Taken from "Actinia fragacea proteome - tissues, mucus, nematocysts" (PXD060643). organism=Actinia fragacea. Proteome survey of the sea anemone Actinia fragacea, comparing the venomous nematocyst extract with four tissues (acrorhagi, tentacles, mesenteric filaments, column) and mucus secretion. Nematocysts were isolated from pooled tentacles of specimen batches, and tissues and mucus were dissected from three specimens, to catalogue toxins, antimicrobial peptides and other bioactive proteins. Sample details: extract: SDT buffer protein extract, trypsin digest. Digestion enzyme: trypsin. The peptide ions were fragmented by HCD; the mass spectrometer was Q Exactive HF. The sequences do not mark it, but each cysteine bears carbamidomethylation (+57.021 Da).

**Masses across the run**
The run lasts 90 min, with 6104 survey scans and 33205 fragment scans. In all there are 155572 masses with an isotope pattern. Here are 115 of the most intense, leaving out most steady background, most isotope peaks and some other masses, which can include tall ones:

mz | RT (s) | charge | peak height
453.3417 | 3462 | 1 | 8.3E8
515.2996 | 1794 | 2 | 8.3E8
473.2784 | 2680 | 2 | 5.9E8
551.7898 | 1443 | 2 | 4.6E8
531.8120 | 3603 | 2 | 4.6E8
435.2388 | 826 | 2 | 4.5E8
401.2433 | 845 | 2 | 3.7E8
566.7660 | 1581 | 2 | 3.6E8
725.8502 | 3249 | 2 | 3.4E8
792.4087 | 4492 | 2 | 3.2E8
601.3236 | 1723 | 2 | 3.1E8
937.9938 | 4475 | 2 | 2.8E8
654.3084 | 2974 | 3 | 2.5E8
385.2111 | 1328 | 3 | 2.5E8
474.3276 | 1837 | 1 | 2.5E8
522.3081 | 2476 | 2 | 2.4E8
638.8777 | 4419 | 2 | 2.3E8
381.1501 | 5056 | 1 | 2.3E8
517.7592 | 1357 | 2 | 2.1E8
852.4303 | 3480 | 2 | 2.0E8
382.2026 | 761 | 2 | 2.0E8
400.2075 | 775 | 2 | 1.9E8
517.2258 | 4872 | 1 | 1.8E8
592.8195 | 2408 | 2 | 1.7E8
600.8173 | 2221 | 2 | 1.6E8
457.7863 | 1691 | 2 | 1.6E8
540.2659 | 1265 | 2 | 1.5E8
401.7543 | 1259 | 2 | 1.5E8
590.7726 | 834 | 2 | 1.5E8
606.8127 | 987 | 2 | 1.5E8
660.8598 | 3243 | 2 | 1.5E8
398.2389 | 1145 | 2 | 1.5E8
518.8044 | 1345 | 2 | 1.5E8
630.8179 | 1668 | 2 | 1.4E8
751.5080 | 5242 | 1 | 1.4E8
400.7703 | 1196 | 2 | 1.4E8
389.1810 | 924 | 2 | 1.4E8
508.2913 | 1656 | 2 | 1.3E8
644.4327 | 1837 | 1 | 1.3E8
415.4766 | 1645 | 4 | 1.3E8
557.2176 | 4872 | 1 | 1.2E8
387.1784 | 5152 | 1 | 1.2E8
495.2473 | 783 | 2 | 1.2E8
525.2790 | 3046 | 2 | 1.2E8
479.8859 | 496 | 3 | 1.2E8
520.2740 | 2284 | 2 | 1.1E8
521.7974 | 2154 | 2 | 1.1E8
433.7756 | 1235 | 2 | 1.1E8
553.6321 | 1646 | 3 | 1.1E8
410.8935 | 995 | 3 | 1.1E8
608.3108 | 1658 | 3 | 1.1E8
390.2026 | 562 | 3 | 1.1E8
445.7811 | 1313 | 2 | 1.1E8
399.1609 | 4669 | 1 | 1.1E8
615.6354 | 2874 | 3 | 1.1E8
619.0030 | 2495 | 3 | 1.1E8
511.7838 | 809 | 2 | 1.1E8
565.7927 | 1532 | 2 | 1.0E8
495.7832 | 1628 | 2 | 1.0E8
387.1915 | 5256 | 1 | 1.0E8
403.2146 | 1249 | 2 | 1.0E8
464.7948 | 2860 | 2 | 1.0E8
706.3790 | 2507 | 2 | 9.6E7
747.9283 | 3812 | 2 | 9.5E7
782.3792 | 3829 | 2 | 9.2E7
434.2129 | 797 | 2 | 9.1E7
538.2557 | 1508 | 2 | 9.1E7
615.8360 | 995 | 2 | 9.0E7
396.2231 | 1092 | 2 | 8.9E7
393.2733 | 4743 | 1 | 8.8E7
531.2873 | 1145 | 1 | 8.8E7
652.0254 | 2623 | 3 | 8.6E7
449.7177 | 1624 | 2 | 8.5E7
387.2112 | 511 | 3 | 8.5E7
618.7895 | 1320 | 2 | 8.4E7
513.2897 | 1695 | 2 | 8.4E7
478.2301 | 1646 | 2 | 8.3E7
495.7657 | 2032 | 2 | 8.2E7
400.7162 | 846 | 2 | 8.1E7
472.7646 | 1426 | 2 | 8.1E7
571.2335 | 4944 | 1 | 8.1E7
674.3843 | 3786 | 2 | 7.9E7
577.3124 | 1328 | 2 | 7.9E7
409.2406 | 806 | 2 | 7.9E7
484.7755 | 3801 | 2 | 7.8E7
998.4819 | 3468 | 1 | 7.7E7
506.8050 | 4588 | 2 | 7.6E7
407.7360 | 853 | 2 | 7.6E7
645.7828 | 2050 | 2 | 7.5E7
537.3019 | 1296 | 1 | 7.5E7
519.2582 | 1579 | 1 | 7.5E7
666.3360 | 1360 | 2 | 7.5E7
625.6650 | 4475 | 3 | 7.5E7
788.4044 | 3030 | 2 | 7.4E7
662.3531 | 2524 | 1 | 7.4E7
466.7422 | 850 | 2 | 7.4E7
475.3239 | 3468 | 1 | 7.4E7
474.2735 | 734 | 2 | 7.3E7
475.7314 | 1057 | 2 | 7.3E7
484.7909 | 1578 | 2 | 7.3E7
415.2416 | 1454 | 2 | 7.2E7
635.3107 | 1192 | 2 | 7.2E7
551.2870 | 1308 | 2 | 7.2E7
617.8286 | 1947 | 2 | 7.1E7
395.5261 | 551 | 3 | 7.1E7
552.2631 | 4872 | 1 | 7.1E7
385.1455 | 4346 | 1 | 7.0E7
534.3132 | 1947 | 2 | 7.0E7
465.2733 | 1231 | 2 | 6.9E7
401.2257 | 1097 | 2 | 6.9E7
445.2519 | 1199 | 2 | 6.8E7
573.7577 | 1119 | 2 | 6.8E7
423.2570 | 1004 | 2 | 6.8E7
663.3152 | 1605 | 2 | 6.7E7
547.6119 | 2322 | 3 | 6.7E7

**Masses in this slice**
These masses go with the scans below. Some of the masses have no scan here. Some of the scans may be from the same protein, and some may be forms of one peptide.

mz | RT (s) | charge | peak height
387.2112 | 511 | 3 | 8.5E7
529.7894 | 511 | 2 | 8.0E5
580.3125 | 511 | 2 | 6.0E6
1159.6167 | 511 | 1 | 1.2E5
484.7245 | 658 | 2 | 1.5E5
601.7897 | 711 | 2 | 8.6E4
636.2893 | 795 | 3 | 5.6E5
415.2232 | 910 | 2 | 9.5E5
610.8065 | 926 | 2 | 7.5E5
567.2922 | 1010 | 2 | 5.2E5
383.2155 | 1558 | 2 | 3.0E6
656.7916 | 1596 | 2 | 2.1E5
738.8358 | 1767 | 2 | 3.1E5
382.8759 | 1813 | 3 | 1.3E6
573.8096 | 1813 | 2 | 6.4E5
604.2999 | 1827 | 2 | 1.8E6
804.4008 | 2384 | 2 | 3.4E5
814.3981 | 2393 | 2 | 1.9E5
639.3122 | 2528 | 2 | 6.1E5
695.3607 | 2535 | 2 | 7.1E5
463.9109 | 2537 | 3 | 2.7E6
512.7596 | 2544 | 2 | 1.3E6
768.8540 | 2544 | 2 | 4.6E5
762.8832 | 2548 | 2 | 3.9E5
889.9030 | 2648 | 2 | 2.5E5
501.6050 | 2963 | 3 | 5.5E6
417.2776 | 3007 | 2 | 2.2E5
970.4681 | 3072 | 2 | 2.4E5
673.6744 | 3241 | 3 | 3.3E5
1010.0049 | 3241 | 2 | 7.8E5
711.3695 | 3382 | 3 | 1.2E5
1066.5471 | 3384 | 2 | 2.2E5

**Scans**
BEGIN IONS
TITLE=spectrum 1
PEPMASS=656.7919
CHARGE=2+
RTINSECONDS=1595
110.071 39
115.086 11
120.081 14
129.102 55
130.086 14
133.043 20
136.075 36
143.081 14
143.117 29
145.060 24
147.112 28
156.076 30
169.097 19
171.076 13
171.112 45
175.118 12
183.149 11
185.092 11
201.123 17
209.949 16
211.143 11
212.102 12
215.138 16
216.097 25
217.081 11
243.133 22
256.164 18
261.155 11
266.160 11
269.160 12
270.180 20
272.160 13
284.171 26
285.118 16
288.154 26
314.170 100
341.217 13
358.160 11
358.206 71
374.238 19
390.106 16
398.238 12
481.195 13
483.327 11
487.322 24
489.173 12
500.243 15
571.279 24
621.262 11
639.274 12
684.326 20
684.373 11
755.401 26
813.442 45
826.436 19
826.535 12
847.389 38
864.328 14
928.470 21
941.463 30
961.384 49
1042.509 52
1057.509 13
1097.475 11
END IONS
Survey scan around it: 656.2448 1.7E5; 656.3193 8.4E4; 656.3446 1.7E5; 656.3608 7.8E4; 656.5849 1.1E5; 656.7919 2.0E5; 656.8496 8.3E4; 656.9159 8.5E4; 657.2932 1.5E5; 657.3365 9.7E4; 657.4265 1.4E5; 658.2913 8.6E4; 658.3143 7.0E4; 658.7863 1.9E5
Annotation:
  156.076 y1 +H
  269.160 y2 +L
  684.326 y6
  847.389 y7 +Y
  1097.475 y9 +SY
  145.060 b2 +SG
  216.097 b3 +A
  285.118 b4-18
  110.071 imm. H
  136.075 imm. Y
Best hit: SGASYYGEQTLH [0.99]
From: Eukaryotic translation initiation factor 2A (LOC116291710, A0A6P8HG29, Actinia tenebrosa)

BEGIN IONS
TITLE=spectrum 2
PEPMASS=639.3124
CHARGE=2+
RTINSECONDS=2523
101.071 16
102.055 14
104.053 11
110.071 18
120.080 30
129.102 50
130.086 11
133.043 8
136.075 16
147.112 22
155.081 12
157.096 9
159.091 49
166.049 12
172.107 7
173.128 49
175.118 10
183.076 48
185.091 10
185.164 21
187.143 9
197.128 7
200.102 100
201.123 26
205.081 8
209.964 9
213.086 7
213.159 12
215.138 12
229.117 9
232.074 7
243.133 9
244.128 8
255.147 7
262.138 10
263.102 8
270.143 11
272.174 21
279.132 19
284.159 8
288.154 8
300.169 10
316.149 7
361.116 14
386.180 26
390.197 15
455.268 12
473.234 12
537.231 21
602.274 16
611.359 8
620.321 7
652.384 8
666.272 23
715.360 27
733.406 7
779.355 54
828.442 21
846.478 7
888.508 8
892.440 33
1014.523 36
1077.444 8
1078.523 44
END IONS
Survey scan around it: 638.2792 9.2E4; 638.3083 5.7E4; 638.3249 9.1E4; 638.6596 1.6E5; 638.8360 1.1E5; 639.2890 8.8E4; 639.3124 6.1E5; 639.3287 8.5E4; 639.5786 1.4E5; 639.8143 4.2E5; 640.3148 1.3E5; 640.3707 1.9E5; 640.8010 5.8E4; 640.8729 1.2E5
Annotation:
  147.112 y1 +K
  262.138 y2 +D
  390.197 y4 +GA
  537.231 y5 +M(ox)
  666.272 y6 +E
  779.355 y7 +L
  892.440 y8 +L
  1078.523 y9 +W
  200.102 b2 +AQ
  386.180 b3 +W
  129.102 y1-18
  130.086 y1-17
  244.128 y2-18
  316.149 y3-17
  473.234 y5-64
  602.274 y6-64
  715.360 y7-64
  828.442 y8-64
  1014.523 y9-64
  183.076 b2-17
  172.107 a2
  215.138 int. LE-28
  243.133 int. LE
  272.174 int. WL-28
  300.169 int. WL
  101.071 imm. Q
  102.055 imm. E
  104.053 imm. M
  159.091 imm. W
Best hit: AQWLLEM(ox)GADK [0.99]
From: Myotrophin-like (LOC116307112, A0A6P8J7P5, Actinia tenebrosa)

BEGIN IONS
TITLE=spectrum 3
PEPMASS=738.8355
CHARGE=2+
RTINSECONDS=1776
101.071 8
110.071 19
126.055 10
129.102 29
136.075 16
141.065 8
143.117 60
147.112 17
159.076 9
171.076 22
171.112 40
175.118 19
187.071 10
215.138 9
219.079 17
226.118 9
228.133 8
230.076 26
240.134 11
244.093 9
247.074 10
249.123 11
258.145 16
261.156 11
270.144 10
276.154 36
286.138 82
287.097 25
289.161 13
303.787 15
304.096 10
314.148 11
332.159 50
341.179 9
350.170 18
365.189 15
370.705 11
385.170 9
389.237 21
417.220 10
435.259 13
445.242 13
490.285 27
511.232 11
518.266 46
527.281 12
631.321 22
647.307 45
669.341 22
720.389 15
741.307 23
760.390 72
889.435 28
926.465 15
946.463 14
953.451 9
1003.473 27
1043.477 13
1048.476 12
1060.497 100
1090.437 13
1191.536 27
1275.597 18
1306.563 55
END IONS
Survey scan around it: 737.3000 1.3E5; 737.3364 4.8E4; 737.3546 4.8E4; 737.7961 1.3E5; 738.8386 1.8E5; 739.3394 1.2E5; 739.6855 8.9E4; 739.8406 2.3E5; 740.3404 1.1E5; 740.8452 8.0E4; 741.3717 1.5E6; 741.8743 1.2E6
Annotation:
  175.118 y1 +R
  289.161 y2 +N
  417.220 y3 +Q
  518.266 y4 +T
  647.307 y5 +E
  760.390 y6 +L
  889.435 y7 +E
  1003.473 y8 +N
  1060.497 y9 +G
  1191.536 y10 +M
  1306.563 y11 +D
  171.112 b2 +AV
  286.138 b3 +D
  1043.477 y9-17
  143.117 a2
  258.145 a3
  219.079 int. DM-28
  244.093 int. NE
  247.074 int. DM
  304.096 int. DMG
  101.071 imm. Q
Best hit: AVDMGNELETQNR [0.99]
From: Synaptosomal-associated protein (LOC116295592, A0A6P8I3A1, Actinia tenebrosa)

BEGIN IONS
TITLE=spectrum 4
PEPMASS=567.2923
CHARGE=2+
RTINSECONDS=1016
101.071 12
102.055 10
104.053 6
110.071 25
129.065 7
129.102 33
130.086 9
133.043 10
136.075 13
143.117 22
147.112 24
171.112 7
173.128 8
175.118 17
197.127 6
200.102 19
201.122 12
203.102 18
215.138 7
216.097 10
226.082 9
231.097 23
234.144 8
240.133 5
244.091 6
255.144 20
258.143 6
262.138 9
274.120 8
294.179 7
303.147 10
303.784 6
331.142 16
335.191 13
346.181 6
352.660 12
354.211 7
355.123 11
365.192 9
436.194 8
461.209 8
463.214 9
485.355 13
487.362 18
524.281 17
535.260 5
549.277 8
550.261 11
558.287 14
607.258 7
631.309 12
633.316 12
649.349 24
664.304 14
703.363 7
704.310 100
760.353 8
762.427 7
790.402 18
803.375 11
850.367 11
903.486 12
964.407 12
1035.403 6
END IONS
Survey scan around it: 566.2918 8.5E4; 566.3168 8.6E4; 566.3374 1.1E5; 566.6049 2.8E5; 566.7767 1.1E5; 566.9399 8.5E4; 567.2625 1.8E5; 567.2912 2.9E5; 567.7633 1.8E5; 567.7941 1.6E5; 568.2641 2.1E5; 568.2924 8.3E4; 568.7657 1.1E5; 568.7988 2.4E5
Annotation:
  147.112 y1 +K
  234.144 y2 +S
  335.191 y3 +T
  649.349 y6 +SQV
  762.427 y7 +I
  129.102 y1-18
  130.086 y1-17
  226.082 b2-17
  355.123 b3-17
  101.071 a1
  558.287 precursor-18^2
  102.055 imm. E
Best hit: QNEISQVTSK [0.99]
From: CAP-Gly domain-containing linker protein 1-like (LOC116296118, A0A6P8I5A1, Actinia tenebrosa)

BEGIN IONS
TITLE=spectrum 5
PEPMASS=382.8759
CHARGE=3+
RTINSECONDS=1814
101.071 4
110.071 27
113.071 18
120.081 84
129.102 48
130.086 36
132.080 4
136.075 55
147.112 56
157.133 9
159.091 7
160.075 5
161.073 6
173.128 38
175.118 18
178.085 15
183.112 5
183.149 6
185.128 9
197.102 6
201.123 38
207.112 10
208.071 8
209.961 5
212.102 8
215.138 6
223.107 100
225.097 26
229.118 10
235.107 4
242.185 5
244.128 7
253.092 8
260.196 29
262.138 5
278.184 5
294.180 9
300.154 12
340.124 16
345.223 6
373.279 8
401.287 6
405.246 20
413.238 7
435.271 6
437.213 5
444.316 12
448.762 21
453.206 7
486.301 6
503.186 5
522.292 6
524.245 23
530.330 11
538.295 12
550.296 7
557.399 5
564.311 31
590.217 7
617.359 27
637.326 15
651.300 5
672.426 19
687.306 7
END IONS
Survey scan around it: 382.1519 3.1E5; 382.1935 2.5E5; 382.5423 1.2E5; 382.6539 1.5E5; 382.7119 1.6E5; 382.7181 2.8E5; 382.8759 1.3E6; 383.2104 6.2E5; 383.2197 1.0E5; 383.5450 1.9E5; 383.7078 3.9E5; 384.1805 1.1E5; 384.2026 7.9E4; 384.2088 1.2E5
Annotation:
  147.112 y1 +K
  260.196 y2 +L
  373.279 y3 +L
  444.316 y4 +A
  557.399 y5 +I
  672.426 y6 +D
  405.246 y7^2 +H
  448.762 y8^2 +S
  590.217 b5
  129.102 y1-18
  130.086 y1-17
  242.185 y2-18
  223.107 a2
  300.154 int. DIA
  340.124 int. SHD
  413.238 int. DIAL
  437.213 int. HDIA
  453.206 int. SHDI
  503.186 int. YSHD
  110.071 imm. H
  136.075 imm. Y
Best hit: SYSHDIALLK [0.99]
From: MAM and LDL-receptor class A domain-containing protein 2-like (LOC116289314, A0A6P8HHH5, Actinia tenebrosa)

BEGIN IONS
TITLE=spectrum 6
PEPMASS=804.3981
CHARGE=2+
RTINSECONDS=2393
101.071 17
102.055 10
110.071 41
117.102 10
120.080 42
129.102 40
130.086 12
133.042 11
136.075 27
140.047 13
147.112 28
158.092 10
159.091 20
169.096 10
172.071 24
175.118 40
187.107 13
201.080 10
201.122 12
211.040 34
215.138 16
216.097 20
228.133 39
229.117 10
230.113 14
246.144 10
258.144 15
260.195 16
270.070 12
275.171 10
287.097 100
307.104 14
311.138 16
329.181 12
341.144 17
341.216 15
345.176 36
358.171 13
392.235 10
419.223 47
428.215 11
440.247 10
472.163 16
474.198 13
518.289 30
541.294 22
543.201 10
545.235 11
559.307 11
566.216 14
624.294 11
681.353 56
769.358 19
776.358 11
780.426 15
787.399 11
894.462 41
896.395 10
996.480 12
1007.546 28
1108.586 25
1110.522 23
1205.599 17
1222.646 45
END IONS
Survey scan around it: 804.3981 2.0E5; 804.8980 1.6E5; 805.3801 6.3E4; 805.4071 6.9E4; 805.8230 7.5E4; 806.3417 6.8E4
Annotation:
  147.112 y1 +K
  419.223 y4 +GNT
  518.289 y5 +V
  681.353 y6 +Y
  780.426 y7 +V
  894.462 y8 +N
  1007.546 y9 +L
  1108.586 y10 +T
  1222.646 y11 +N
  172.071 b2 +GN
  287.097 b3 +D
  129.102 y1-18
  130.086 y1-17
  345.176 y3-17
  1205.599 y11-17
  270.070 b3-17
  215.138 int. TL
  216.097 int. NT
  228.133 int. LN
  329.181 int. NTL
  136.075 imm. Y
Best hit: GNDVNTLNVYVGNTK [0.90]
From: MAM and LDL-receptor class A domain-containing protein 2-like (LOC116289314, A0A6P8HHH5, Actinia tenebrosa)

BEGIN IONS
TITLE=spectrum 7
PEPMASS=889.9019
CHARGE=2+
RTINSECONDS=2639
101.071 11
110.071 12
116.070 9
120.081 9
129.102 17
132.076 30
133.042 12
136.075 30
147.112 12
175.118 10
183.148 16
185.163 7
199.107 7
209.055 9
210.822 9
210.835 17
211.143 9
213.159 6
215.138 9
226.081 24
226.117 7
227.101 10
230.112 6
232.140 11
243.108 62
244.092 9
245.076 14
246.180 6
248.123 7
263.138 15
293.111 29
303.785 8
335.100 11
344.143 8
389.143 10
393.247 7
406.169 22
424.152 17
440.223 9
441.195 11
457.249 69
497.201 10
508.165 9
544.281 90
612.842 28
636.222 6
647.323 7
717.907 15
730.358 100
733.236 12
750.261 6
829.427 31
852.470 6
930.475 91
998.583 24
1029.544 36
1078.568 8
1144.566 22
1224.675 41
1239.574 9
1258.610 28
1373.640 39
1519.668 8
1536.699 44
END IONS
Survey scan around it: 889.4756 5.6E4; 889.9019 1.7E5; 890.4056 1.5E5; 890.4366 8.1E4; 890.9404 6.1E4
Annotation:
  175.118 y1 +R
  232.140 y2 +G
  457.249 y4 +PQ
  544.281 y5 +S
  730.358 y6 +W
  829.427 y7 +V
  930.475 y8 +T
  1029.544 y9 +V
  1144.566 y10 +D
  1258.610 y11 +N
  1373.640 y12 +D
  1536.699 y13 +Y
  243.108 b2 +NQ
  406.169 b3 +Y
  750.261 b6 +DND
  440.223 y4-17
  1519.668 y13-17
  226.081 b2-17
  389.143 b3-17
  733.236 b6-17
  226.117 int. PQ
  508.165 int. YDND
  101.071 imm. Q
  136.075 imm. Y
Best hit: NQYDNDVTVWSPQGR [0.99]
From: Proteasome subunit alpha type (LOC116300557, A0A6P8ICJ1, Actinia tenebrosa)

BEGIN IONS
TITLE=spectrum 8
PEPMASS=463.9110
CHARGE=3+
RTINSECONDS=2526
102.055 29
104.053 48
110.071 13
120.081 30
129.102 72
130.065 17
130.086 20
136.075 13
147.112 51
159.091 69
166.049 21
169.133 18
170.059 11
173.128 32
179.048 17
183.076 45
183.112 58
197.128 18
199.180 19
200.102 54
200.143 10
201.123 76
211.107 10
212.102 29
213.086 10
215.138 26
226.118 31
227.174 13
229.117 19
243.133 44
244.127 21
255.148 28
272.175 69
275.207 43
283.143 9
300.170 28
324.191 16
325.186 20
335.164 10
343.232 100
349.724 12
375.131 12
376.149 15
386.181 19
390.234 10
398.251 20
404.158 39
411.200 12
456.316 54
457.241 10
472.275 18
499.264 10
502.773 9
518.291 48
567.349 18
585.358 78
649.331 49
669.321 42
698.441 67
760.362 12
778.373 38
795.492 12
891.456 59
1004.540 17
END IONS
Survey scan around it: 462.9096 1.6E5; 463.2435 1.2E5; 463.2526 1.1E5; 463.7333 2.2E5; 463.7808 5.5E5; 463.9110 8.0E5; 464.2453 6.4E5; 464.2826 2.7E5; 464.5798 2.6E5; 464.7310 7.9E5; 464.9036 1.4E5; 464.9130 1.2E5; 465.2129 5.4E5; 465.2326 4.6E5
Compared with scan 2, the neutral mass is about 112.10 Da heavier. The peaks in common include that scan's b2, b3 and y1. Moved by the same mass: that scan's y5 to 649.331 (y6 here), y6 to 778.373 (y7 here), y7 to 891.456 (y8 here), y8 to 1004.540 (y9 here).
Annotation:
  147.112 y1 +K
  275.207 y2 +K
  390.234 y3 +D
  518.291 y5 +GA
  649.331 y6 +M
  778.373 y7 +E
  891.456 y8 +L
  1004.540 y9 +L
  502.773 y9^2
  200.102 b2 +AQ
  386.181 b3 +W
  499.264 b4 +L
  129.102 y1-18
  130.086 y1-17
  760.362 y7-18
  183.076 b2-17
  375.131 int. MGAD
  102.055 imm. E
  104.053 imm. M
  159.091 imm. W
Best hit: AQWLLEMGADKK [0.99]
From: Myotrophin-like (LOC116307112, A0A6P8J7P5, Actinia tenebrosa)

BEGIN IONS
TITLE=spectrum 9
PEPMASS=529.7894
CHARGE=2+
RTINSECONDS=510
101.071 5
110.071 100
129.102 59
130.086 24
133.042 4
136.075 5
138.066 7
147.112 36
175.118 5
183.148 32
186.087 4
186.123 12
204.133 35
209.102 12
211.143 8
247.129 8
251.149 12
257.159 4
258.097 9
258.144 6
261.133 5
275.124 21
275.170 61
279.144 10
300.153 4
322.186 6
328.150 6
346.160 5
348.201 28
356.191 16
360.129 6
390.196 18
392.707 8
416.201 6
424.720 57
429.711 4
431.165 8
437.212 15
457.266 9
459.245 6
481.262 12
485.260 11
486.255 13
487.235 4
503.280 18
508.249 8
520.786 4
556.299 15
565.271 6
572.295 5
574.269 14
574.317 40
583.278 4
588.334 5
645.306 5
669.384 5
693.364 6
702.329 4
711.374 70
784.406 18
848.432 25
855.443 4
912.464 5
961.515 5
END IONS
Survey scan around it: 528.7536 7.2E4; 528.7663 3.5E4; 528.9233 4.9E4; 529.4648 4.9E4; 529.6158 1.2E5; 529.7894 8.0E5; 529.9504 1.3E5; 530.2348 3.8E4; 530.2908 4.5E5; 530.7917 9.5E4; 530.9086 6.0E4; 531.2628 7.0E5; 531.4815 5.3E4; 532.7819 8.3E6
Annotation:
  147.112 y1 +K
  204.133 y2 +G
  275.170 y3 +A
  390.196 y4 +D
  503.280 y5 +I
  574.317 y6 +A
  711.374 y7 +H
  356.191 y7^2
  848.432 y8 +H
  424.720 y8^2
  961.515 y9 +L
  481.262 y9^2
  211.143 b2 +PL
  348.201 b3 +H
  485.260 b4 +H
  556.299 b5 +A
  669.384 b6 +I
  784.406 b7 +D
  392.707 b7^2
  855.443 b8 +A
  912.464 b9 +G
  129.102 y1-18
  130.086 y1-17
  186.123 y2-18
  257.159 y3-18
  258.144 y3-17
  486.255 y5-17
  693.364 y7-18
  183.148 a2
  457.266 a4
  520.786 precursor-18^2
  209.102 int. HA
  247.129 int. HH-28
  251.149 int. LH
  275.124 int. HH
  300.153 int. AID
  322.186 int. HAI
  346.160 int. HHA
  437.212 int. HAID
  459.245 int. LHHA
  110.071 imm. H
Best hit: PLHHAIDAGK [0.99]
From: Myotrophin-like (LOC116307112, A0A6P8J7P5, Actinia tenebrosa)

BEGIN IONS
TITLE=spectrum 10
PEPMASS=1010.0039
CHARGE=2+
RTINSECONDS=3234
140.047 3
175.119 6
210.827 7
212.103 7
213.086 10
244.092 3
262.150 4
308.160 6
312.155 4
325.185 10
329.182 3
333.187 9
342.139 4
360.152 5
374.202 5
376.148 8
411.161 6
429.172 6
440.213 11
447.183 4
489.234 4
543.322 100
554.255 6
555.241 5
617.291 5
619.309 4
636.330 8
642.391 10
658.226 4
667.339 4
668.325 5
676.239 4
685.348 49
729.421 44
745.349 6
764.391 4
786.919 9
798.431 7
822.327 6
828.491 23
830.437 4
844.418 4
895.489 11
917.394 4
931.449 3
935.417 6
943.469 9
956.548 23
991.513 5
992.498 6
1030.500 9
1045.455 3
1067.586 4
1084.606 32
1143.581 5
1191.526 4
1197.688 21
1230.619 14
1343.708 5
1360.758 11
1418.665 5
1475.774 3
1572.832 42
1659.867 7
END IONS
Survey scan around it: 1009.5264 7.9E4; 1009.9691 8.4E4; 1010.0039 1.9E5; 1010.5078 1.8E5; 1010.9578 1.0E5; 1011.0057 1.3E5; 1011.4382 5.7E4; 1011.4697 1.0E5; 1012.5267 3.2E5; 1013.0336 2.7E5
Annotation:
  175.119 y1 +R
  262.150 y2 +S
  333.187 y3 +A
  543.322 y5 +PI
  642.391 y6 +V
  729.421 y7 +S
  828.491 y8 +V
  956.548 y9 +Q
  1084.606 y10 +Q
  1197.688 y11 +L
  1360.758 y12 +Y
  1475.774 y13 +D
  1572.832 y14 +P
  786.919 y14^2
  1659.867 y15 +S
  830.437 y15^2
  360.152 b5
  447.183 b6 +S
  822.327 b9 +PDY
  935.417 b10 +L
  1191.526 b12 +QQ
  1067.586 y10-17
  342.139 b5-18
  429.172 b6-18
  917.394 b10-18
  1045.455 b11-18
  213.086 int. PD
  376.148 int. PDY
  489.234 int. PDYL
  617.291 int. PDYLQ
  745.349 int. PDYLQQ
Best hit: SSGGASPDYLQQVSVPIASR [0.99]
From: MAM and LDL-receptor class A domain-containing protein 2-like (LOC116289314, A0A6P8HHH5, Actinia tenebrosa)

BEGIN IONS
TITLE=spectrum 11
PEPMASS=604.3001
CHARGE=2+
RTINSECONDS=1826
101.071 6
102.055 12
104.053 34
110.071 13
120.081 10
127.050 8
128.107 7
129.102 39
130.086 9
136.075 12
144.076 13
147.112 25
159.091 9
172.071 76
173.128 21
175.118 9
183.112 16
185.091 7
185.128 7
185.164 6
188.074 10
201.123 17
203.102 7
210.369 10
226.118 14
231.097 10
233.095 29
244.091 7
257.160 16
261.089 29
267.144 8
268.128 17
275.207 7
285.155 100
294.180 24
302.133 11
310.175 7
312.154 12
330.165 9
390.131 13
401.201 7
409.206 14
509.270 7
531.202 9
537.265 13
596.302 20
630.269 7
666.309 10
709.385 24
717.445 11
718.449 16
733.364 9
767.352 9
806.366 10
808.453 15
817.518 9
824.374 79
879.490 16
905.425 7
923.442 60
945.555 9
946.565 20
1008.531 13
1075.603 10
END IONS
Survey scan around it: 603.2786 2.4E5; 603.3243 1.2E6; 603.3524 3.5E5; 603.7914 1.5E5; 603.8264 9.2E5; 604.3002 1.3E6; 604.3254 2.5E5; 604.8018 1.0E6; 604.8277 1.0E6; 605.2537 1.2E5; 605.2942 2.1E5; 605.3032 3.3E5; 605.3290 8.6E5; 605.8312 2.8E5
Annotation:
  147.112 y1 +K
  294.180 y2 +F
  409.206 y3 +D
  537.265 y4 +Q
  666.309 y5 +E
  767.352 y6 +T
  824.374 y7 +G
  923.442 y8 +V
  172.071 b2 +NG
  285.155 b3 +L
  129.102 y1-18
  130.086 y1-17
  806.366 y7-18
  905.425 y8-18
  267.144 b3-18
  268.128 b3-17
  144.076 a2
  257.160 a3
  203.102 int. TE-28
  231.097 int. TE
  244.091 int. QD
  101.071 imm. Q
  102.055 imm. E
  120.081 imm. F
Best hit: NGLVGTEQDFK [0.99]
From: a variant or close relative of MAM and LDL-receptor class A domain-containing protein 2-like (LOC116289314, A0A6P8HHH5, Actinia tenebrosa)
Probable second peptide in the scan: VTEAVLSAQYK (2+, m/z 604.83): b2 201.123, y2 310.175, b3 330.165, b4 401.201, y4 509.270, y5 596.302, y6 709.385, y7 808.453, y8 879.490, y9 1008.531

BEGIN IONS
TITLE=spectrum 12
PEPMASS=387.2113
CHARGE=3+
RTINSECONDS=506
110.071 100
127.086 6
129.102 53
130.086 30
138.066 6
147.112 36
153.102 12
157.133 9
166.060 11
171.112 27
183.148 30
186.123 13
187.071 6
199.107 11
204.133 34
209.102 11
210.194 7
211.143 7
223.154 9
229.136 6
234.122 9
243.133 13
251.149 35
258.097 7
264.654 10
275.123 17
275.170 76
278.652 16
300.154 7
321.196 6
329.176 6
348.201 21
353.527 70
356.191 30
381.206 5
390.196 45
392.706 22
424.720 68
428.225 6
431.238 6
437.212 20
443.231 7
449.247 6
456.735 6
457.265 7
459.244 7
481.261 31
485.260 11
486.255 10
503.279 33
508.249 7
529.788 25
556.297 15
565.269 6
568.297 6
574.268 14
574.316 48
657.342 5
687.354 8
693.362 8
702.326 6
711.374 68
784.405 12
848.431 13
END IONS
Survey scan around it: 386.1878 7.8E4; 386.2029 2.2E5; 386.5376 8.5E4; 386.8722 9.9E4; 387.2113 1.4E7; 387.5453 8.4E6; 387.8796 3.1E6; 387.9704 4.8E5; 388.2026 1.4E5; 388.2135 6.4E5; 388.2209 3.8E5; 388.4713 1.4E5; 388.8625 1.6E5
Relative to scan 9, this peptide measures about 101.05 Da heavier. The two peak together, so the shorter may have broken off the longer in the ion source. Recurring here: that scan's y4, y5, y6, y7, y7^2, y8, y8^2 and y9^2. Moved by the same mass, divided by the ion's charge: that scan's b3 to 449.247 (b4 here), b5 to 657.342 (b6 here), b7^2 to 443.231 (b8^2 here).
Annotation:
  147.112 y1 +K
  204.133 y2 +G
  275.170 y3 +A
  390.196 y4 +D
  503.279 y5 +I
  574.316 y6 +A
  711.374 y7 +H
  356.191 y7^2
  848.431 y8 +H
  424.720 y8^2
  481.261 y9^2 +L
  529.788 y10^2 +P
  353.527 y10^3
  199.107 b2 +TP
  449.247 b4 +LH
  657.342 b6 +HA
  329.176 b6^2
  443.231 b8^2 +ID
  129.102 y1-18
  130.086 y1-17
  186.123 y2-18
  486.255 y5-17
  693.362 y7-18
  431.238 b4-18
  568.297 b5-18
  171.112 a2
  381.206 precursor-18^3
  183.148 int. PL-28
  187.071 int. DA
  209.102 int. HA
  211.143 int. PL
  223.154 int. LH-28
  251.149 int. LH
  275.123 int. HH
  300.154 int. AID
  348.201 int. PLH
  437.212 int. HAID
  459.244 int. LHHA
  485.260 int. PLHH
  556.297 int. PLHHA
  110.071 imm. H
Best hit: TPLHHAIDAGK [0.99]
From: Myotrophin-like (LOC116307112, A0A6P8J7P5, Actinia tenebrosa)

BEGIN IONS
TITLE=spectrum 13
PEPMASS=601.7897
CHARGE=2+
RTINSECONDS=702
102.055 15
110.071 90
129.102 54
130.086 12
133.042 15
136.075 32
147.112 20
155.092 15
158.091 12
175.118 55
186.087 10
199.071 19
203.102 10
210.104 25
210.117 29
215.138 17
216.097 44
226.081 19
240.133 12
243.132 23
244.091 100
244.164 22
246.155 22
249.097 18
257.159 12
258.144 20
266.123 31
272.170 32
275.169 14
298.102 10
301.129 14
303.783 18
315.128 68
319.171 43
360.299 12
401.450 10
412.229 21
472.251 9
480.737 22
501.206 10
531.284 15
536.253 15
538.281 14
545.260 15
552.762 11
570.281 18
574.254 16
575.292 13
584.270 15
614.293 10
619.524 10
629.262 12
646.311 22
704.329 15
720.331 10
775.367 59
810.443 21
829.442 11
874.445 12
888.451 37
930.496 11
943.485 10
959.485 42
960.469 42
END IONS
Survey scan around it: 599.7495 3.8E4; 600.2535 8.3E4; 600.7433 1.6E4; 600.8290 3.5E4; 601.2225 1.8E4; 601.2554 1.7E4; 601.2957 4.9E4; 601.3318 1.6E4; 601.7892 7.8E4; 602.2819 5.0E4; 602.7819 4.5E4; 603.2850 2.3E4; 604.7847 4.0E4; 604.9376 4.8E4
Annotation:
  147.112 y1 +K
  275.169 y2 +Q
  412.229 y3 +H
  575.292 y4 +Y
  704.329 y5 +E
  775.367 y6 +A
  888.451 y7 +I
  959.485 y8 +A
  244.091 b2 +NE
  315.128 b3 +A
  129.102 y1-18
  130.086 y1-17
  257.159 y2-18
  258.144 y2-17
  536.253 y9-17^2
  226.081 b2-18
  298.102 b3-17
  216.097 a2
  266.123 int. HQ
  301.129 int. YH
  501.206 int. AEYH
  102.055 imm. E
  110.071 imm. H
  136.075 imm. Y
Best hit: NEAIAEYHQK [0.99]
From: MAM and LDL-receptor class A domain-containing protein 2-like (LOC116289314, A0A6P8HHH5, Actinia tenebrosa)

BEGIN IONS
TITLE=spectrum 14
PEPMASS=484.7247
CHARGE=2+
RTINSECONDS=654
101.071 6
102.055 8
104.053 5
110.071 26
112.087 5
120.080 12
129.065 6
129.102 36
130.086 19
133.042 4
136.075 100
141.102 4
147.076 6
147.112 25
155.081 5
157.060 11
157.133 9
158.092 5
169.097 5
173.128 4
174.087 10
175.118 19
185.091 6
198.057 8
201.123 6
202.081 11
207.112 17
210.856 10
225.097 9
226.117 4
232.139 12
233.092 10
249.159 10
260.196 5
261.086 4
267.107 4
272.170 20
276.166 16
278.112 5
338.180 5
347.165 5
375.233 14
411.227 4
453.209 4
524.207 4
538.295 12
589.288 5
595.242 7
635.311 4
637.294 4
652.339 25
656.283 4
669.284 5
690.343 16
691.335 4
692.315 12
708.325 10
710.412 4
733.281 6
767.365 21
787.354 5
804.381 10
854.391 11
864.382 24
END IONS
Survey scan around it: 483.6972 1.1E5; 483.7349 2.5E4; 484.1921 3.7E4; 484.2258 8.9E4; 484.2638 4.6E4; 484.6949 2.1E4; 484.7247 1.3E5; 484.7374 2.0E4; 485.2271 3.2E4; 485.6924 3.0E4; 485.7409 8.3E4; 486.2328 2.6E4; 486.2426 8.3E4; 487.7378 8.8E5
Annotation:
  175.118 y1 +R
  276.166 y2 +T
  375.233 y3 +V
  538.295 y4 +Y
  652.339 y5 +N
  767.365 y6 +D
  854.391 y7 +S
  202.081 b2 +NS
  158.092 y1-17
  635.311 y5-17
  174.087 a2
  112.087 imm. R-17
  136.075 imm. Y
Best hit: NSDNYVTR [0.99]
From: Calcium-binding protein 39-like (LOC116294103, A0A6P8HMB5, Actinia tenebrosa)

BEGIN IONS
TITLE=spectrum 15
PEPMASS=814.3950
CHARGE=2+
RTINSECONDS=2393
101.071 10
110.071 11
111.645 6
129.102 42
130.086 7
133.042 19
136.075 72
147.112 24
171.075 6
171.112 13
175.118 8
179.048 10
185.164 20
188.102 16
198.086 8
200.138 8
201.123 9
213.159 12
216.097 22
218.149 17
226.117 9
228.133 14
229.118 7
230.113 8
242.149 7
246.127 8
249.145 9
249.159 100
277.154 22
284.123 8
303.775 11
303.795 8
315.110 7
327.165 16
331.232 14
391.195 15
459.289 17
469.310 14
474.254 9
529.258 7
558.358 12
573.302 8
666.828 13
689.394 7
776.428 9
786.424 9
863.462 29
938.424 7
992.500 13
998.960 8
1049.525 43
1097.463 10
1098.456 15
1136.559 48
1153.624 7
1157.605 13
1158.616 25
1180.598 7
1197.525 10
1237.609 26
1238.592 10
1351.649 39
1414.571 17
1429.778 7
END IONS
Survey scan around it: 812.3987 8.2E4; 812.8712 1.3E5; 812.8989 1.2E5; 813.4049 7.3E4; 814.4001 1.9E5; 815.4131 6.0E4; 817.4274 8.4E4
Annotation:
  147.112 y1 +K
  218.149 y2 +A
  331.232 y3 +L
  459.289 y4 +Q
  558.358 y5 +V
  689.394 y6 +M
  776.428 y7 +S
  863.462 y8 +S
  992.500 y9 +E
  1049.525 y10 +G
  1136.559 y11 +S
  1237.609 y12 +T
  1351.649 y13 +N
  277.154 b2 +YI
  391.195 b3 +N
  129.102 y1-18
  130.086 y1-17
  200.138 y2-18
  201.123 y2-17
  249.159 a2
  188.102 int. NT-28
  198.086 int. NT-18
  216.097 int. NT
  228.133 int. IN
  242.149 int. QL
  101.071 imm. Q
  136.075 imm. Y
Best hit: YINTSGESSMVQLAK [0.90]
From: Eukaryotic translation initiation factor 2A (LOC116291710, A0A6P8HG29, Actinia tenebrosa)

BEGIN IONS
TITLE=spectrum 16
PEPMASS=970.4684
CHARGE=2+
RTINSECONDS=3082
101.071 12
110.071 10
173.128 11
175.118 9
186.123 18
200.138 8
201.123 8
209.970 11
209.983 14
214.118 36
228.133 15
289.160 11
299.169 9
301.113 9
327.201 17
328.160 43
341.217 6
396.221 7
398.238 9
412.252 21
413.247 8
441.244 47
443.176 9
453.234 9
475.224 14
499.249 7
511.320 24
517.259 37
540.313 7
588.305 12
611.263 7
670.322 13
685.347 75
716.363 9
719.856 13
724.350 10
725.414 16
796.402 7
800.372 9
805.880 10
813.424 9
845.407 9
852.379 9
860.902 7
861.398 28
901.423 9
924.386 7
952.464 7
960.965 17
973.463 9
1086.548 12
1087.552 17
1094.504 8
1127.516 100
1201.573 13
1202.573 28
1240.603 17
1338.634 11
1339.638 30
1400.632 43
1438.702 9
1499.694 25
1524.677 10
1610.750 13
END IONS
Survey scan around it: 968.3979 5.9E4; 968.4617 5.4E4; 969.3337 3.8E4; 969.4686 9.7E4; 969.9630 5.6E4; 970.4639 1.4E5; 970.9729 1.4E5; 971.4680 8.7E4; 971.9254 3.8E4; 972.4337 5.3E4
Annotation:
  517.259 y5
  685.347 y7 +PA
  800.372 y8 +D
  901.423 y9 +T
  1127.516 y11 +PE
  1240.603 y12 +L
  1400.632 y13 +C
  1499.694 y14 +V
  214.118 b2 +NV
  328.160 b3 +N
  441.244 b4 +L
  540.313 b5 +V
  813.424 b7 +CL
  499.249 y5-18
  796.402 b7-17
  186.123 a2
  413.247 a4
  200.138 int. NL-28
  228.133 int. NL
  327.201 int. VNL
  443.176 int. PETD
  611.263 int. PETDPA
Best hit: NVNLVCLPETDPAPTDGK [0.99]
From: MAM and LDL-receptor class A domain-containing protein 2-like (LOC116289314, A0A6P8HHH5, Actinia tenebrosa)
Probable second peptide in the scan: SLQGDVHDLQEQLGEGGR (2+, m/z 969.46): y1 175.118, b2 201.123, y3 289.160, y5 475.224, y6 588.305, y7 716.363, y8 845.407, b8 852.379, y9 973.463, y10 1086.548, y11 1201.573, y12 1338.634

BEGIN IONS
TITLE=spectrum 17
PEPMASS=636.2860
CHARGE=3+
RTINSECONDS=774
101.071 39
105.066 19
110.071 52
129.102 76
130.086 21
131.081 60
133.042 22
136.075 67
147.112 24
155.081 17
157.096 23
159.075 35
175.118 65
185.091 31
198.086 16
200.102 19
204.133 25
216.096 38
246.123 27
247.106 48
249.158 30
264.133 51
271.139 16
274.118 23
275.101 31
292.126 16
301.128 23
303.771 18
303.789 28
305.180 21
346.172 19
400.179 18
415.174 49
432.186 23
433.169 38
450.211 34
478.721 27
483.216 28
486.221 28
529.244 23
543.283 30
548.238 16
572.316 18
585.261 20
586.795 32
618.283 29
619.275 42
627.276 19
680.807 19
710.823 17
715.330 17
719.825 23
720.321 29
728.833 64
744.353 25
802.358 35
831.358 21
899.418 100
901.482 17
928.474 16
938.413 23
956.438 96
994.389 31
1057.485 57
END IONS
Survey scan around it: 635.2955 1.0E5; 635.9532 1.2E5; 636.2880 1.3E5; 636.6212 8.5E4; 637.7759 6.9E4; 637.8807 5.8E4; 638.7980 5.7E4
Annotation:
  147.112 y1 +K
  204.133 y2 +G
  305.180 y3 +T
  543.283 y5 +HT
  715.330 y7 +GD
  802.358 y8 +S
  899.418 y9 +P
  450.211 y9^2
  956.438 y10 +G
  478.721 y10^2
  1057.485 y11 +T
  529.244 y11^2
  728.833 y15^2
  292.126 b2 +QY
  129.102 y1-18
  130.086 y1-17
  938.413 y10-18
  719.825 y15-18^2
  720.321 y15-17^2
  274.118 b2-18
  275.101 b2-17
  432.186 b4-18
  433.169 b4-17
  831.358 b8-18
  101.071 a1
  264.133 a2
  131.081 int. GT-28
  155.081 int. GP
  157.096 int. PS-28
  159.075 int. GT
  185.091 int. PS
  198.086 int. SQ-18
  216.096 int. SQ
  400.179 int. PSSQ
  110.071 imm. H
  136.075 imm. Y
Best hit: QYGTPSSQTGPSGDHTTGK at M+1 [0.90]
From: MAM and LDL-receptor class A domain-containing protein 2-like (LOC116289314, A0A6P8HHH5, Actinia tenebrosa)

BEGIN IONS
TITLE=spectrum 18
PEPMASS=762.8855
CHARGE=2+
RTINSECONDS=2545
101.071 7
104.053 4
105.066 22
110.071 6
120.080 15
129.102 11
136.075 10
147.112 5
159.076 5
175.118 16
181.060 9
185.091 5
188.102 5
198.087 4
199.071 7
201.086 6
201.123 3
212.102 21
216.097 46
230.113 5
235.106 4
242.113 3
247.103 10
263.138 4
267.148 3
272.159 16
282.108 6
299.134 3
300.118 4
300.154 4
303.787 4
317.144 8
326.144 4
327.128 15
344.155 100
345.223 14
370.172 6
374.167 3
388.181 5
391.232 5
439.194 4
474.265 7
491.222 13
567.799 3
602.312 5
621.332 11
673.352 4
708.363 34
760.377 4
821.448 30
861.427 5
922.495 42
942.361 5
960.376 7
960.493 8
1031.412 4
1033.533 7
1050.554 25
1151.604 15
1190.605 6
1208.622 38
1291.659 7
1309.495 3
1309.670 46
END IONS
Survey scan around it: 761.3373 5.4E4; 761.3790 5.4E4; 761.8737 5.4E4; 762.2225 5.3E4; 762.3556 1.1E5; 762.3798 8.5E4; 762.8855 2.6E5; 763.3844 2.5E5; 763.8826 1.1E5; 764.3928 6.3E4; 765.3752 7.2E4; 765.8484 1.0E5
Annotation:
  175.118 y1 +R
  345.223 y3 +GI
  474.265 y4 +E
  621.332 y5 +F
  708.363 y6 +S
  821.448 y7 +L
  922.495 y8 +T
  1050.554 y9 +Q
  1151.604 y10 +T
  1208.622 y11 +G
  1309.670 y12 +T
  216.097 b2 +SQ
  317.144 b3 +T
  374.167 b4 +G
  1033.533 y9-17
  1190.605 y11-18
  1291.659 y12-18
  198.087 b2-18
  199.071 b2-17
  299.134 b3-18
  300.118 b3-17
  188.102 a2
  159.076 int. TG
  201.123 int. LS
  212.102 int. QT-18
  230.113 int. QT
  235.106 int. SF
  300.154 int. EGI
  388.181 int. QTGT
  101.071 imm. Q
  120.080 imm. F
Best hit: SQTGTQTLSFEGIR [0.99]
From: MAM and LDL-receptor class A domain-containing protein 2-like (LOC116289314, A0A6P8HHH5, Actinia tenebrosa)

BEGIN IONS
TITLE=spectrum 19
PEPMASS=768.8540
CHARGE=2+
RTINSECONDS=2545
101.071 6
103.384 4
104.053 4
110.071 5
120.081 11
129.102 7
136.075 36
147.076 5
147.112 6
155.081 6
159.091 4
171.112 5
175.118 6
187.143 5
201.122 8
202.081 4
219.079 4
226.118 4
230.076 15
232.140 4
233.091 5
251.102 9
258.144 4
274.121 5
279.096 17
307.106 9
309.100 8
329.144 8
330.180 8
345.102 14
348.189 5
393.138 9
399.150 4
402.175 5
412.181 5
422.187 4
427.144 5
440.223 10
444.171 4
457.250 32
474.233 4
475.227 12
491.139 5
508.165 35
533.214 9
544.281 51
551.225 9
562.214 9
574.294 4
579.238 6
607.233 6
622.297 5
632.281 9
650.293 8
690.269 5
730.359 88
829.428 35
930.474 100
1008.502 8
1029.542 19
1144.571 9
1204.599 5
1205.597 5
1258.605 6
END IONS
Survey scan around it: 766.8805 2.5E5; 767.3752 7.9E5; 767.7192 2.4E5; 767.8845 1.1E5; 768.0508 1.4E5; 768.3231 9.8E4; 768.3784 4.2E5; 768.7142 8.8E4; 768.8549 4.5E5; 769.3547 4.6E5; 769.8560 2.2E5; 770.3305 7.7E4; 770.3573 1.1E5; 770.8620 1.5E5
Relative to scan 7, this peptide measures about 242.10 Da lighter. The peaks in common include that scan's y4, y5, y6, y7, y8, y9, y10 and y11. Moved by the same mass: that scan's b6 to 508.165 (b4 here).
Annotation:
  175.118 y1 +R
  232.140 y2 +G
  457.250 y4 +PQ
  544.281 y5 +S
  730.359 y6 +W
  829.428 y7 +V
  930.474 y8 +T
  1029.542 y9 +V
  1144.571 y10 +D
  1258.605 y11 +N
  279.096 b2 +YD
  393.138 b3 +N
  508.165 b4 +D
  607.233 b5 +V
  440.223 y4-17
  491.139 b4-17
  690.269 b6-18
  251.102 a2
  579.238 a5
  201.122 int. VT
  202.081 int. DN-28
  226.118 int. PQ
  230.076 int. DN
  329.144 int. NDV
  345.102 int. DND
  444.171 int. DNDV
  474.233 int. TVWS
  101.071 imm. Q
  136.075 imm. Y
  159.091 imm. W
Best hit: YDNDVTVWSPQGR [0.99]
From: Proteasome subunit alpha type (LOC116300557, A0A6P8ICJ1, Actinia tenebrosa)

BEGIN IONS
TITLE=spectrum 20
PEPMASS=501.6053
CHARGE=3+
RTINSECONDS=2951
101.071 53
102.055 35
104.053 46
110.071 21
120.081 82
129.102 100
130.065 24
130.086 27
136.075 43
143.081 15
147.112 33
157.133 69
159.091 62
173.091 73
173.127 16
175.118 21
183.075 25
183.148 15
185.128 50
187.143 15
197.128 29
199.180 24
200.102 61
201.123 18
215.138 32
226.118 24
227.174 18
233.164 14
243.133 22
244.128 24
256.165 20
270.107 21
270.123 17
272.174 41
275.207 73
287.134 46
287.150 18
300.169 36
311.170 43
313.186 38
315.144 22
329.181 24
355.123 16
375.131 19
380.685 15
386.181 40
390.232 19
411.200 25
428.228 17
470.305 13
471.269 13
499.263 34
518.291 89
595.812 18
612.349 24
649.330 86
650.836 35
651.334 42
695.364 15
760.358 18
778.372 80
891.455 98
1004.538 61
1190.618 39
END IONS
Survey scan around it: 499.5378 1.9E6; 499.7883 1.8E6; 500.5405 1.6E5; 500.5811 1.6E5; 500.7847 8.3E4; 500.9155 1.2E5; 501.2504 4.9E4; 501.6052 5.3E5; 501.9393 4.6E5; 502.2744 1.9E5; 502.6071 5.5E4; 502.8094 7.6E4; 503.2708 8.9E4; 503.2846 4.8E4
Relative to scan 8, the neutral mass is about 113.08 Da heavier. The peaks in common include that scan's y1, y2, y3, y5, y6, y7, y8 and y9. Moved by the same mass: that scan's b2 to 313.186 (b3 here), b3 to 499.263 (b4 here), b4 to 612.349 (b5 here).
Annotation:
  147.112 y1 +K
  275.207 y2 +K
  390.232 y3 +D
  518.291 y5 +GA
  649.330 y6 +M
  778.372 y7 +E
  891.455 y8 +L
  1004.538 y9 +L
  1190.618 y10 +W
  595.812 y10^2
  695.364 y12^2 +AQ
  185.128 b2 +IA
  313.186 b3 +Q
  499.263 b4 +W
  612.349 b5 +L
  129.102 y1-18
  130.086 y1-17
  760.358 y7-18
  380.685 y7-18^2
  650.836 y11-18^2
  651.334 y11-17^2
  157.133 a2
  471.269 a4
  199.180 int. LL-28
  200.102 int. AQ
  215.138 int. LE-28
  227.174 int. LL
  243.133 int. LE
  244.128 int. DK
  272.174 int. WL-28
  287.150 int. QW-28
  300.169 int. WL
  315.144 int. QW
  375.131 int. MGAD
  386.181 int. AQW
  428.228 int. QWL
  101.071 imm. Q
  102.055 imm. E
  104.053 imm. M
  159.091 imm. W
Best hit: IAQWLLEMGADKK [0.99]
From: Myotrophin-like (LOC116307112, A0A6P8J7P5, Actinia tenebrosa)

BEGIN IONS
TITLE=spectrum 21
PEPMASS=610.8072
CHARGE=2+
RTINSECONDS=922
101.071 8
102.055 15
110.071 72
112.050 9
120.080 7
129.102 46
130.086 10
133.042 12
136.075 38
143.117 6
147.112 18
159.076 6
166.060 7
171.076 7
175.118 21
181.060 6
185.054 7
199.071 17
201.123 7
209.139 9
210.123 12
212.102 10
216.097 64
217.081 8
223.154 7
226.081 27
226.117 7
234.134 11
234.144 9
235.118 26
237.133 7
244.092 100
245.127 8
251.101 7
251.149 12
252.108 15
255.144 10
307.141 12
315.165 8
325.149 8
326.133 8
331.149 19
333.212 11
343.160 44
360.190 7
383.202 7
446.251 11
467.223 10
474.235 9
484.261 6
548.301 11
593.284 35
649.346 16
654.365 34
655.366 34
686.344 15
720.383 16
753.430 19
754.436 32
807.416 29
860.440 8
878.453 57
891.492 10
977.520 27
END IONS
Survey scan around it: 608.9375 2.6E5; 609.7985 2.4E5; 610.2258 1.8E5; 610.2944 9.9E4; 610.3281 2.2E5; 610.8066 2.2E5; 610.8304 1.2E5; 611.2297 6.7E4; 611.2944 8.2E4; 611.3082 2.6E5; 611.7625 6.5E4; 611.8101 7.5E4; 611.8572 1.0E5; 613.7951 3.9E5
Annotation:
  147.112 y1 +K
  234.144 y2 +S
  333.212 y3 +V
  548.301 y5 +SQ
  649.346 y6 +T
  720.383 y7 +A
  807.416 y8 +S
  878.453 y9 +A
  977.520 y10 +V
  244.092 b2 +NE
  343.160 b3 +V
  129.102 y1-18
  130.086 y1-17
  860.440 y9-18
  226.081 b2-18
  325.149 b3-18
  326.133 b3-17
  216.097 a2
  315.165 a3
  159.076 int. AS
  101.071 imm. Q
  102.055 imm. E
Best hit: NEVASATSQVSK [0.99]
From: CAP-Gly domain-containing linker protein 1-like (LOC116296118, A0A6P8I5A1, Actinia tenebrosa)

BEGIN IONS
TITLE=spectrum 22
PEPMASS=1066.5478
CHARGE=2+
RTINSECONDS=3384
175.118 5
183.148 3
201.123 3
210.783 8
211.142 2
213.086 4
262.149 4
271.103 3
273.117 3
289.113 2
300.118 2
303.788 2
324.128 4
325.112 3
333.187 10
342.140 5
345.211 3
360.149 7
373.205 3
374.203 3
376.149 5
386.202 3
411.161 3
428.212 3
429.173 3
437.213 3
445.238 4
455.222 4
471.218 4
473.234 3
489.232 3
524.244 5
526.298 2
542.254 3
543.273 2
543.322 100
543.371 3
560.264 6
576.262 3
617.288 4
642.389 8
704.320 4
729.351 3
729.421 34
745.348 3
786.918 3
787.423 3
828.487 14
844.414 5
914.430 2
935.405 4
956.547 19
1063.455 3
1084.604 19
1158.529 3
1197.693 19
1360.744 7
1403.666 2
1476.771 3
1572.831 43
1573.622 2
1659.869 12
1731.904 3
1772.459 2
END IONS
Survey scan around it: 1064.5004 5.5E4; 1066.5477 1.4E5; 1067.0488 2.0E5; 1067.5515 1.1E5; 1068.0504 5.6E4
Compared with scan 10, the neutral mass is about 113.09 Da heavier. Recurring here: scan 10's y8, y9, y10, y11, y12, y14, y14^2 and y15. Shifted by that mass: that scan's b5 to 473.234 (b6 here), b6 to 560.264 (b7 here), b9 to 935.405 (b10 here).
Annotation:
  175.118 y1 +R
  262.149 y2 +S
  333.187 y3 +A
  543.322 y5 +PI
  642.389 y6 +V
  729.421 y7 +S
  828.487 y8 +V
  956.547 y9 +Q
  1084.604 y10 +Q
  1197.693 y11 +L
  1360.744 y12 +Y
  1572.831 y14 +PD
  786.918 y14^2
  1659.869 y15 +S
  201.123 b2 +LS
  473.234 b6
  560.264 b7 +S
  935.405 b10 +PDY
  1403.666 b14
  526.298 y5-17
  455.222 b6-18
  542.254 b7-18
  1158.529 b12-18
  445.238 a6
  183.148 int. PI-28
  211.142 int. PI
  213.086 int. PD
  273.117 int. SGGA
  289.113 int. SSGG
  300.118 int. SPD
  376.149 int. PDY
  489.232 int. PDYL
  617.288 int. PDYLQ
  745.348 int. PDYLQQ
  787.423 y14^2 iso1
Best hit: LSSGGASPDYLQQVSVPIASR [0.99]
From: MAM and LDL-receptor class A domain-containing protein 2-like (LOC116289314, A0A6P8HHH5, Actinia tenebrosa)

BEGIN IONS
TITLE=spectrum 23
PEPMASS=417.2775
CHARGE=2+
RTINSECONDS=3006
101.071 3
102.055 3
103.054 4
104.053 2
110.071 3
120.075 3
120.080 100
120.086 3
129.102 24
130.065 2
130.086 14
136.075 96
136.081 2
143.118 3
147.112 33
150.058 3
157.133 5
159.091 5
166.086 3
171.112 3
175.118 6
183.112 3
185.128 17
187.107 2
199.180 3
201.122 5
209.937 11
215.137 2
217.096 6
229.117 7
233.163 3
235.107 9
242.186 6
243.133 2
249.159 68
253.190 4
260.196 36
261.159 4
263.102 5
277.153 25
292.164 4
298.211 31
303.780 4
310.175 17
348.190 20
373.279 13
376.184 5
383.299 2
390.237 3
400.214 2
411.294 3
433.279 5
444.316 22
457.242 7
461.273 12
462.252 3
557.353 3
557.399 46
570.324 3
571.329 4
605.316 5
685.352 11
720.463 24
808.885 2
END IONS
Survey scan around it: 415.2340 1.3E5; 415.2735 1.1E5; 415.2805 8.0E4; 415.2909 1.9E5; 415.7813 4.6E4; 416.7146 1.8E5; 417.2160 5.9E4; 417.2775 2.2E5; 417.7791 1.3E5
Annotation:
  147.112 y1 +K
  260.196 y2 +L
  373.279 y3 +I
  444.316 y4 +A
  557.399 y5 +I
  720.463 y6 +Y
  277.153 b2 +LY
  390.237 b3 +I
  461.273 b4 +A
  129.102 y1-18
  130.086 y1-17
  242.186 y2-18
  249.159 a2
  433.279 a4
  157.133 int. IA-28
  185.128 int. IA
  298.211 int. IAI
  348.190 int. YIA
  411.294 int. IAIL
  136.075 imm. Y
Best hit: LYIAILK [0.99]
From: Myotrophin-like (LOC116307112, A0A6P8J7P5, Actinia tenebrosa)

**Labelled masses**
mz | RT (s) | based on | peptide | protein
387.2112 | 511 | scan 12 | TPLHHAIDAGK | Myotrophin-like (A0A6P8J7P5)
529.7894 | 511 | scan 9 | PLHHAIDAGK | Myotrophin-like (A0A6P8J7P5)
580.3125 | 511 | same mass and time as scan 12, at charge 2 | TPLHHAIDAGK | Myotrophin-like (A0A6P8J7P5)
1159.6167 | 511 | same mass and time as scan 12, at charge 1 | TPLHHAIDAGK | Myotrophin-like (A0A6P8J7P5)
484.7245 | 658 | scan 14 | NSDNYVTR | Calcium-binding protein 39-like (A0A6P8HMB5)
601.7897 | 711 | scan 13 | NEAIAEYHQK | MAM and LDL-receptor class A domain-containing protein 2-like (A0A6P8HHH5)
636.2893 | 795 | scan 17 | QYGTPSSQTGPSGDHTTGK at M+1 | MAM and LDL-receptor class A domain-containing protein 2-like (A0A6P8HHH5)
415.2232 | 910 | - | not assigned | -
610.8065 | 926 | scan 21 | NEVASATSQVSK | CAP-Gly domain-containing linker protein 1-like (A0A6P8I5A1)
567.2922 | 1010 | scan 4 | QNEISQVTSK | CAP-Gly domain-containing linker protein 1-like (A0A6P8I5A1)
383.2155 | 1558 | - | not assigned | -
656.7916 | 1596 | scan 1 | SGASYYGEQTLH | Eukaryotic translation initiation factor 2A (A0A6P8HG29)
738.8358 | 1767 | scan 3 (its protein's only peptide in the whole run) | AVDMGNELETQNR | Synaptosomal-associated protein (A0A6P8I3A1) (rests on one peptide)
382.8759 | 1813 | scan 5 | SYSHDIALLK | MAM and LDL-receptor class A domain-containing protein 2-like (A0A6P8HHH5)
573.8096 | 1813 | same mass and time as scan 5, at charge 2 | SYSHDIALLK | MAM and LDL-receptor class A domain-containing protein 2-like (A0A6P8HHH5)
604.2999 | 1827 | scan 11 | NGLVGTEQDFK | a variant or close relative of MAM and LDL-receptor class A domain-containing protein 2-like (A0A6P8HHH5)
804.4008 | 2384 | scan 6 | GNDVNTLNVYVGNTK | MAM and LDL-receptor class A domain-containing protein 2-like (A0A6P8HHH5)
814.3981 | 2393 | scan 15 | YINTSGESSMVQLAK | Eukaryotic translation initiation factor 2A (A0A6P8HG29)
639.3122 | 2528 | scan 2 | AQWLLEM(ox)GADK | Myotrophin-like (A0A6P8J7P5)
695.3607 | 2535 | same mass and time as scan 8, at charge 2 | AQWLLEMGADKK | Myotrophin-like (A0A6P8J7P5)
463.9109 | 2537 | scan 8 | AQWLLEMGADKK | Myotrophin-like (A0A6P8J7P5)
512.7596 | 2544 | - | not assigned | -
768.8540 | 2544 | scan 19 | YDNDVTVWSPQGR | Proteasome subunit alpha type (A0A6P8ICJ1)
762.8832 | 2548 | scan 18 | SQTGTQTLSFEGIR | MAM and LDL-receptor class A domain-containing protein 2-like (A0A6P8HHH5)
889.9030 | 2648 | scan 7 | NQYDNDVTVWSPQGR | Proteasome subunit alpha type (A0A6P8ICJ1)
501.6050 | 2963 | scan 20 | IAQWLLEMGADKK | Myotrophin-like (A0A6P8J7P5)
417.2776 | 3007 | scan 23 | LYIAILK | Myotrophin-like (A0A6P8J7P5)
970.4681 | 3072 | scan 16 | NVNLVCLPETDPAPTDGK | MAM and LDL-receptor class A domain-containing protein 2-like (A0A6P8HHH5)
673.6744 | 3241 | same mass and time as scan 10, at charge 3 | SSGGASPDYLQQVSVPIASR | MAM and LDL-receptor class A domain-containing protein 2-like (A0A6P8HHH5)
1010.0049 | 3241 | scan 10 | SSGGASPDYLQQVSVPIASR | MAM and LDL-receptor class A domain-containing protein 2-like (A0A6P8HHH5)
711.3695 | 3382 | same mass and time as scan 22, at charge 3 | LSSGGASPDYLQQVSVPIASR | MAM and LDL-receptor class A domain-containing protein 2-like (A0A6P8HHH5)
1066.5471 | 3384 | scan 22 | LSSGGASPDYLQQVSVPIASR | MAM and LDL-receptor class A domain-containing protein 2-like (A0A6P8HHH5)

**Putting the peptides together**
- Scans 1 and 15: 2 peptides of Eukaryotic translation initiation factor 2A (LOC116291710, A0A6P8HG29, Actinia tenebrosa). These scans cover residues 246-272 of its 574 residues.
- Scans 2, 8, 9, 12, 20 and 23: 6 peptides of Myotrophin-like (LOC116307112, A0A6P8J7P5, Actinia tenebrosa). These scans cover residues 36-46, 71-77 and 82-94 of its 117 residues.
- Scans 4 and 21: 2 peptides of CAP-Gly domain-containing linker protein 1-like (LOC116296118, A0A6P8I5A1, Actinia tenebrosa). These scans cover residues 430-441 and 1024-1033 of its 1427 residues.
- Scans 5, 6, 10, 11, 13, 16, 17, 18 and 22: 9 peptides of MAM and LDL-receptor class A domain-containing protein 2-like (LOC116289314, A0A6P8HHH5, Actinia tenebrosa) or of its close relatives.
- Scans 7 and 19: 2 peptides of Proteasome subunit alpha type (LOC116300557, A0A6P8ICJ1, Actinia tenebrosa). These scans cover residues 4-18 of its 274 residues.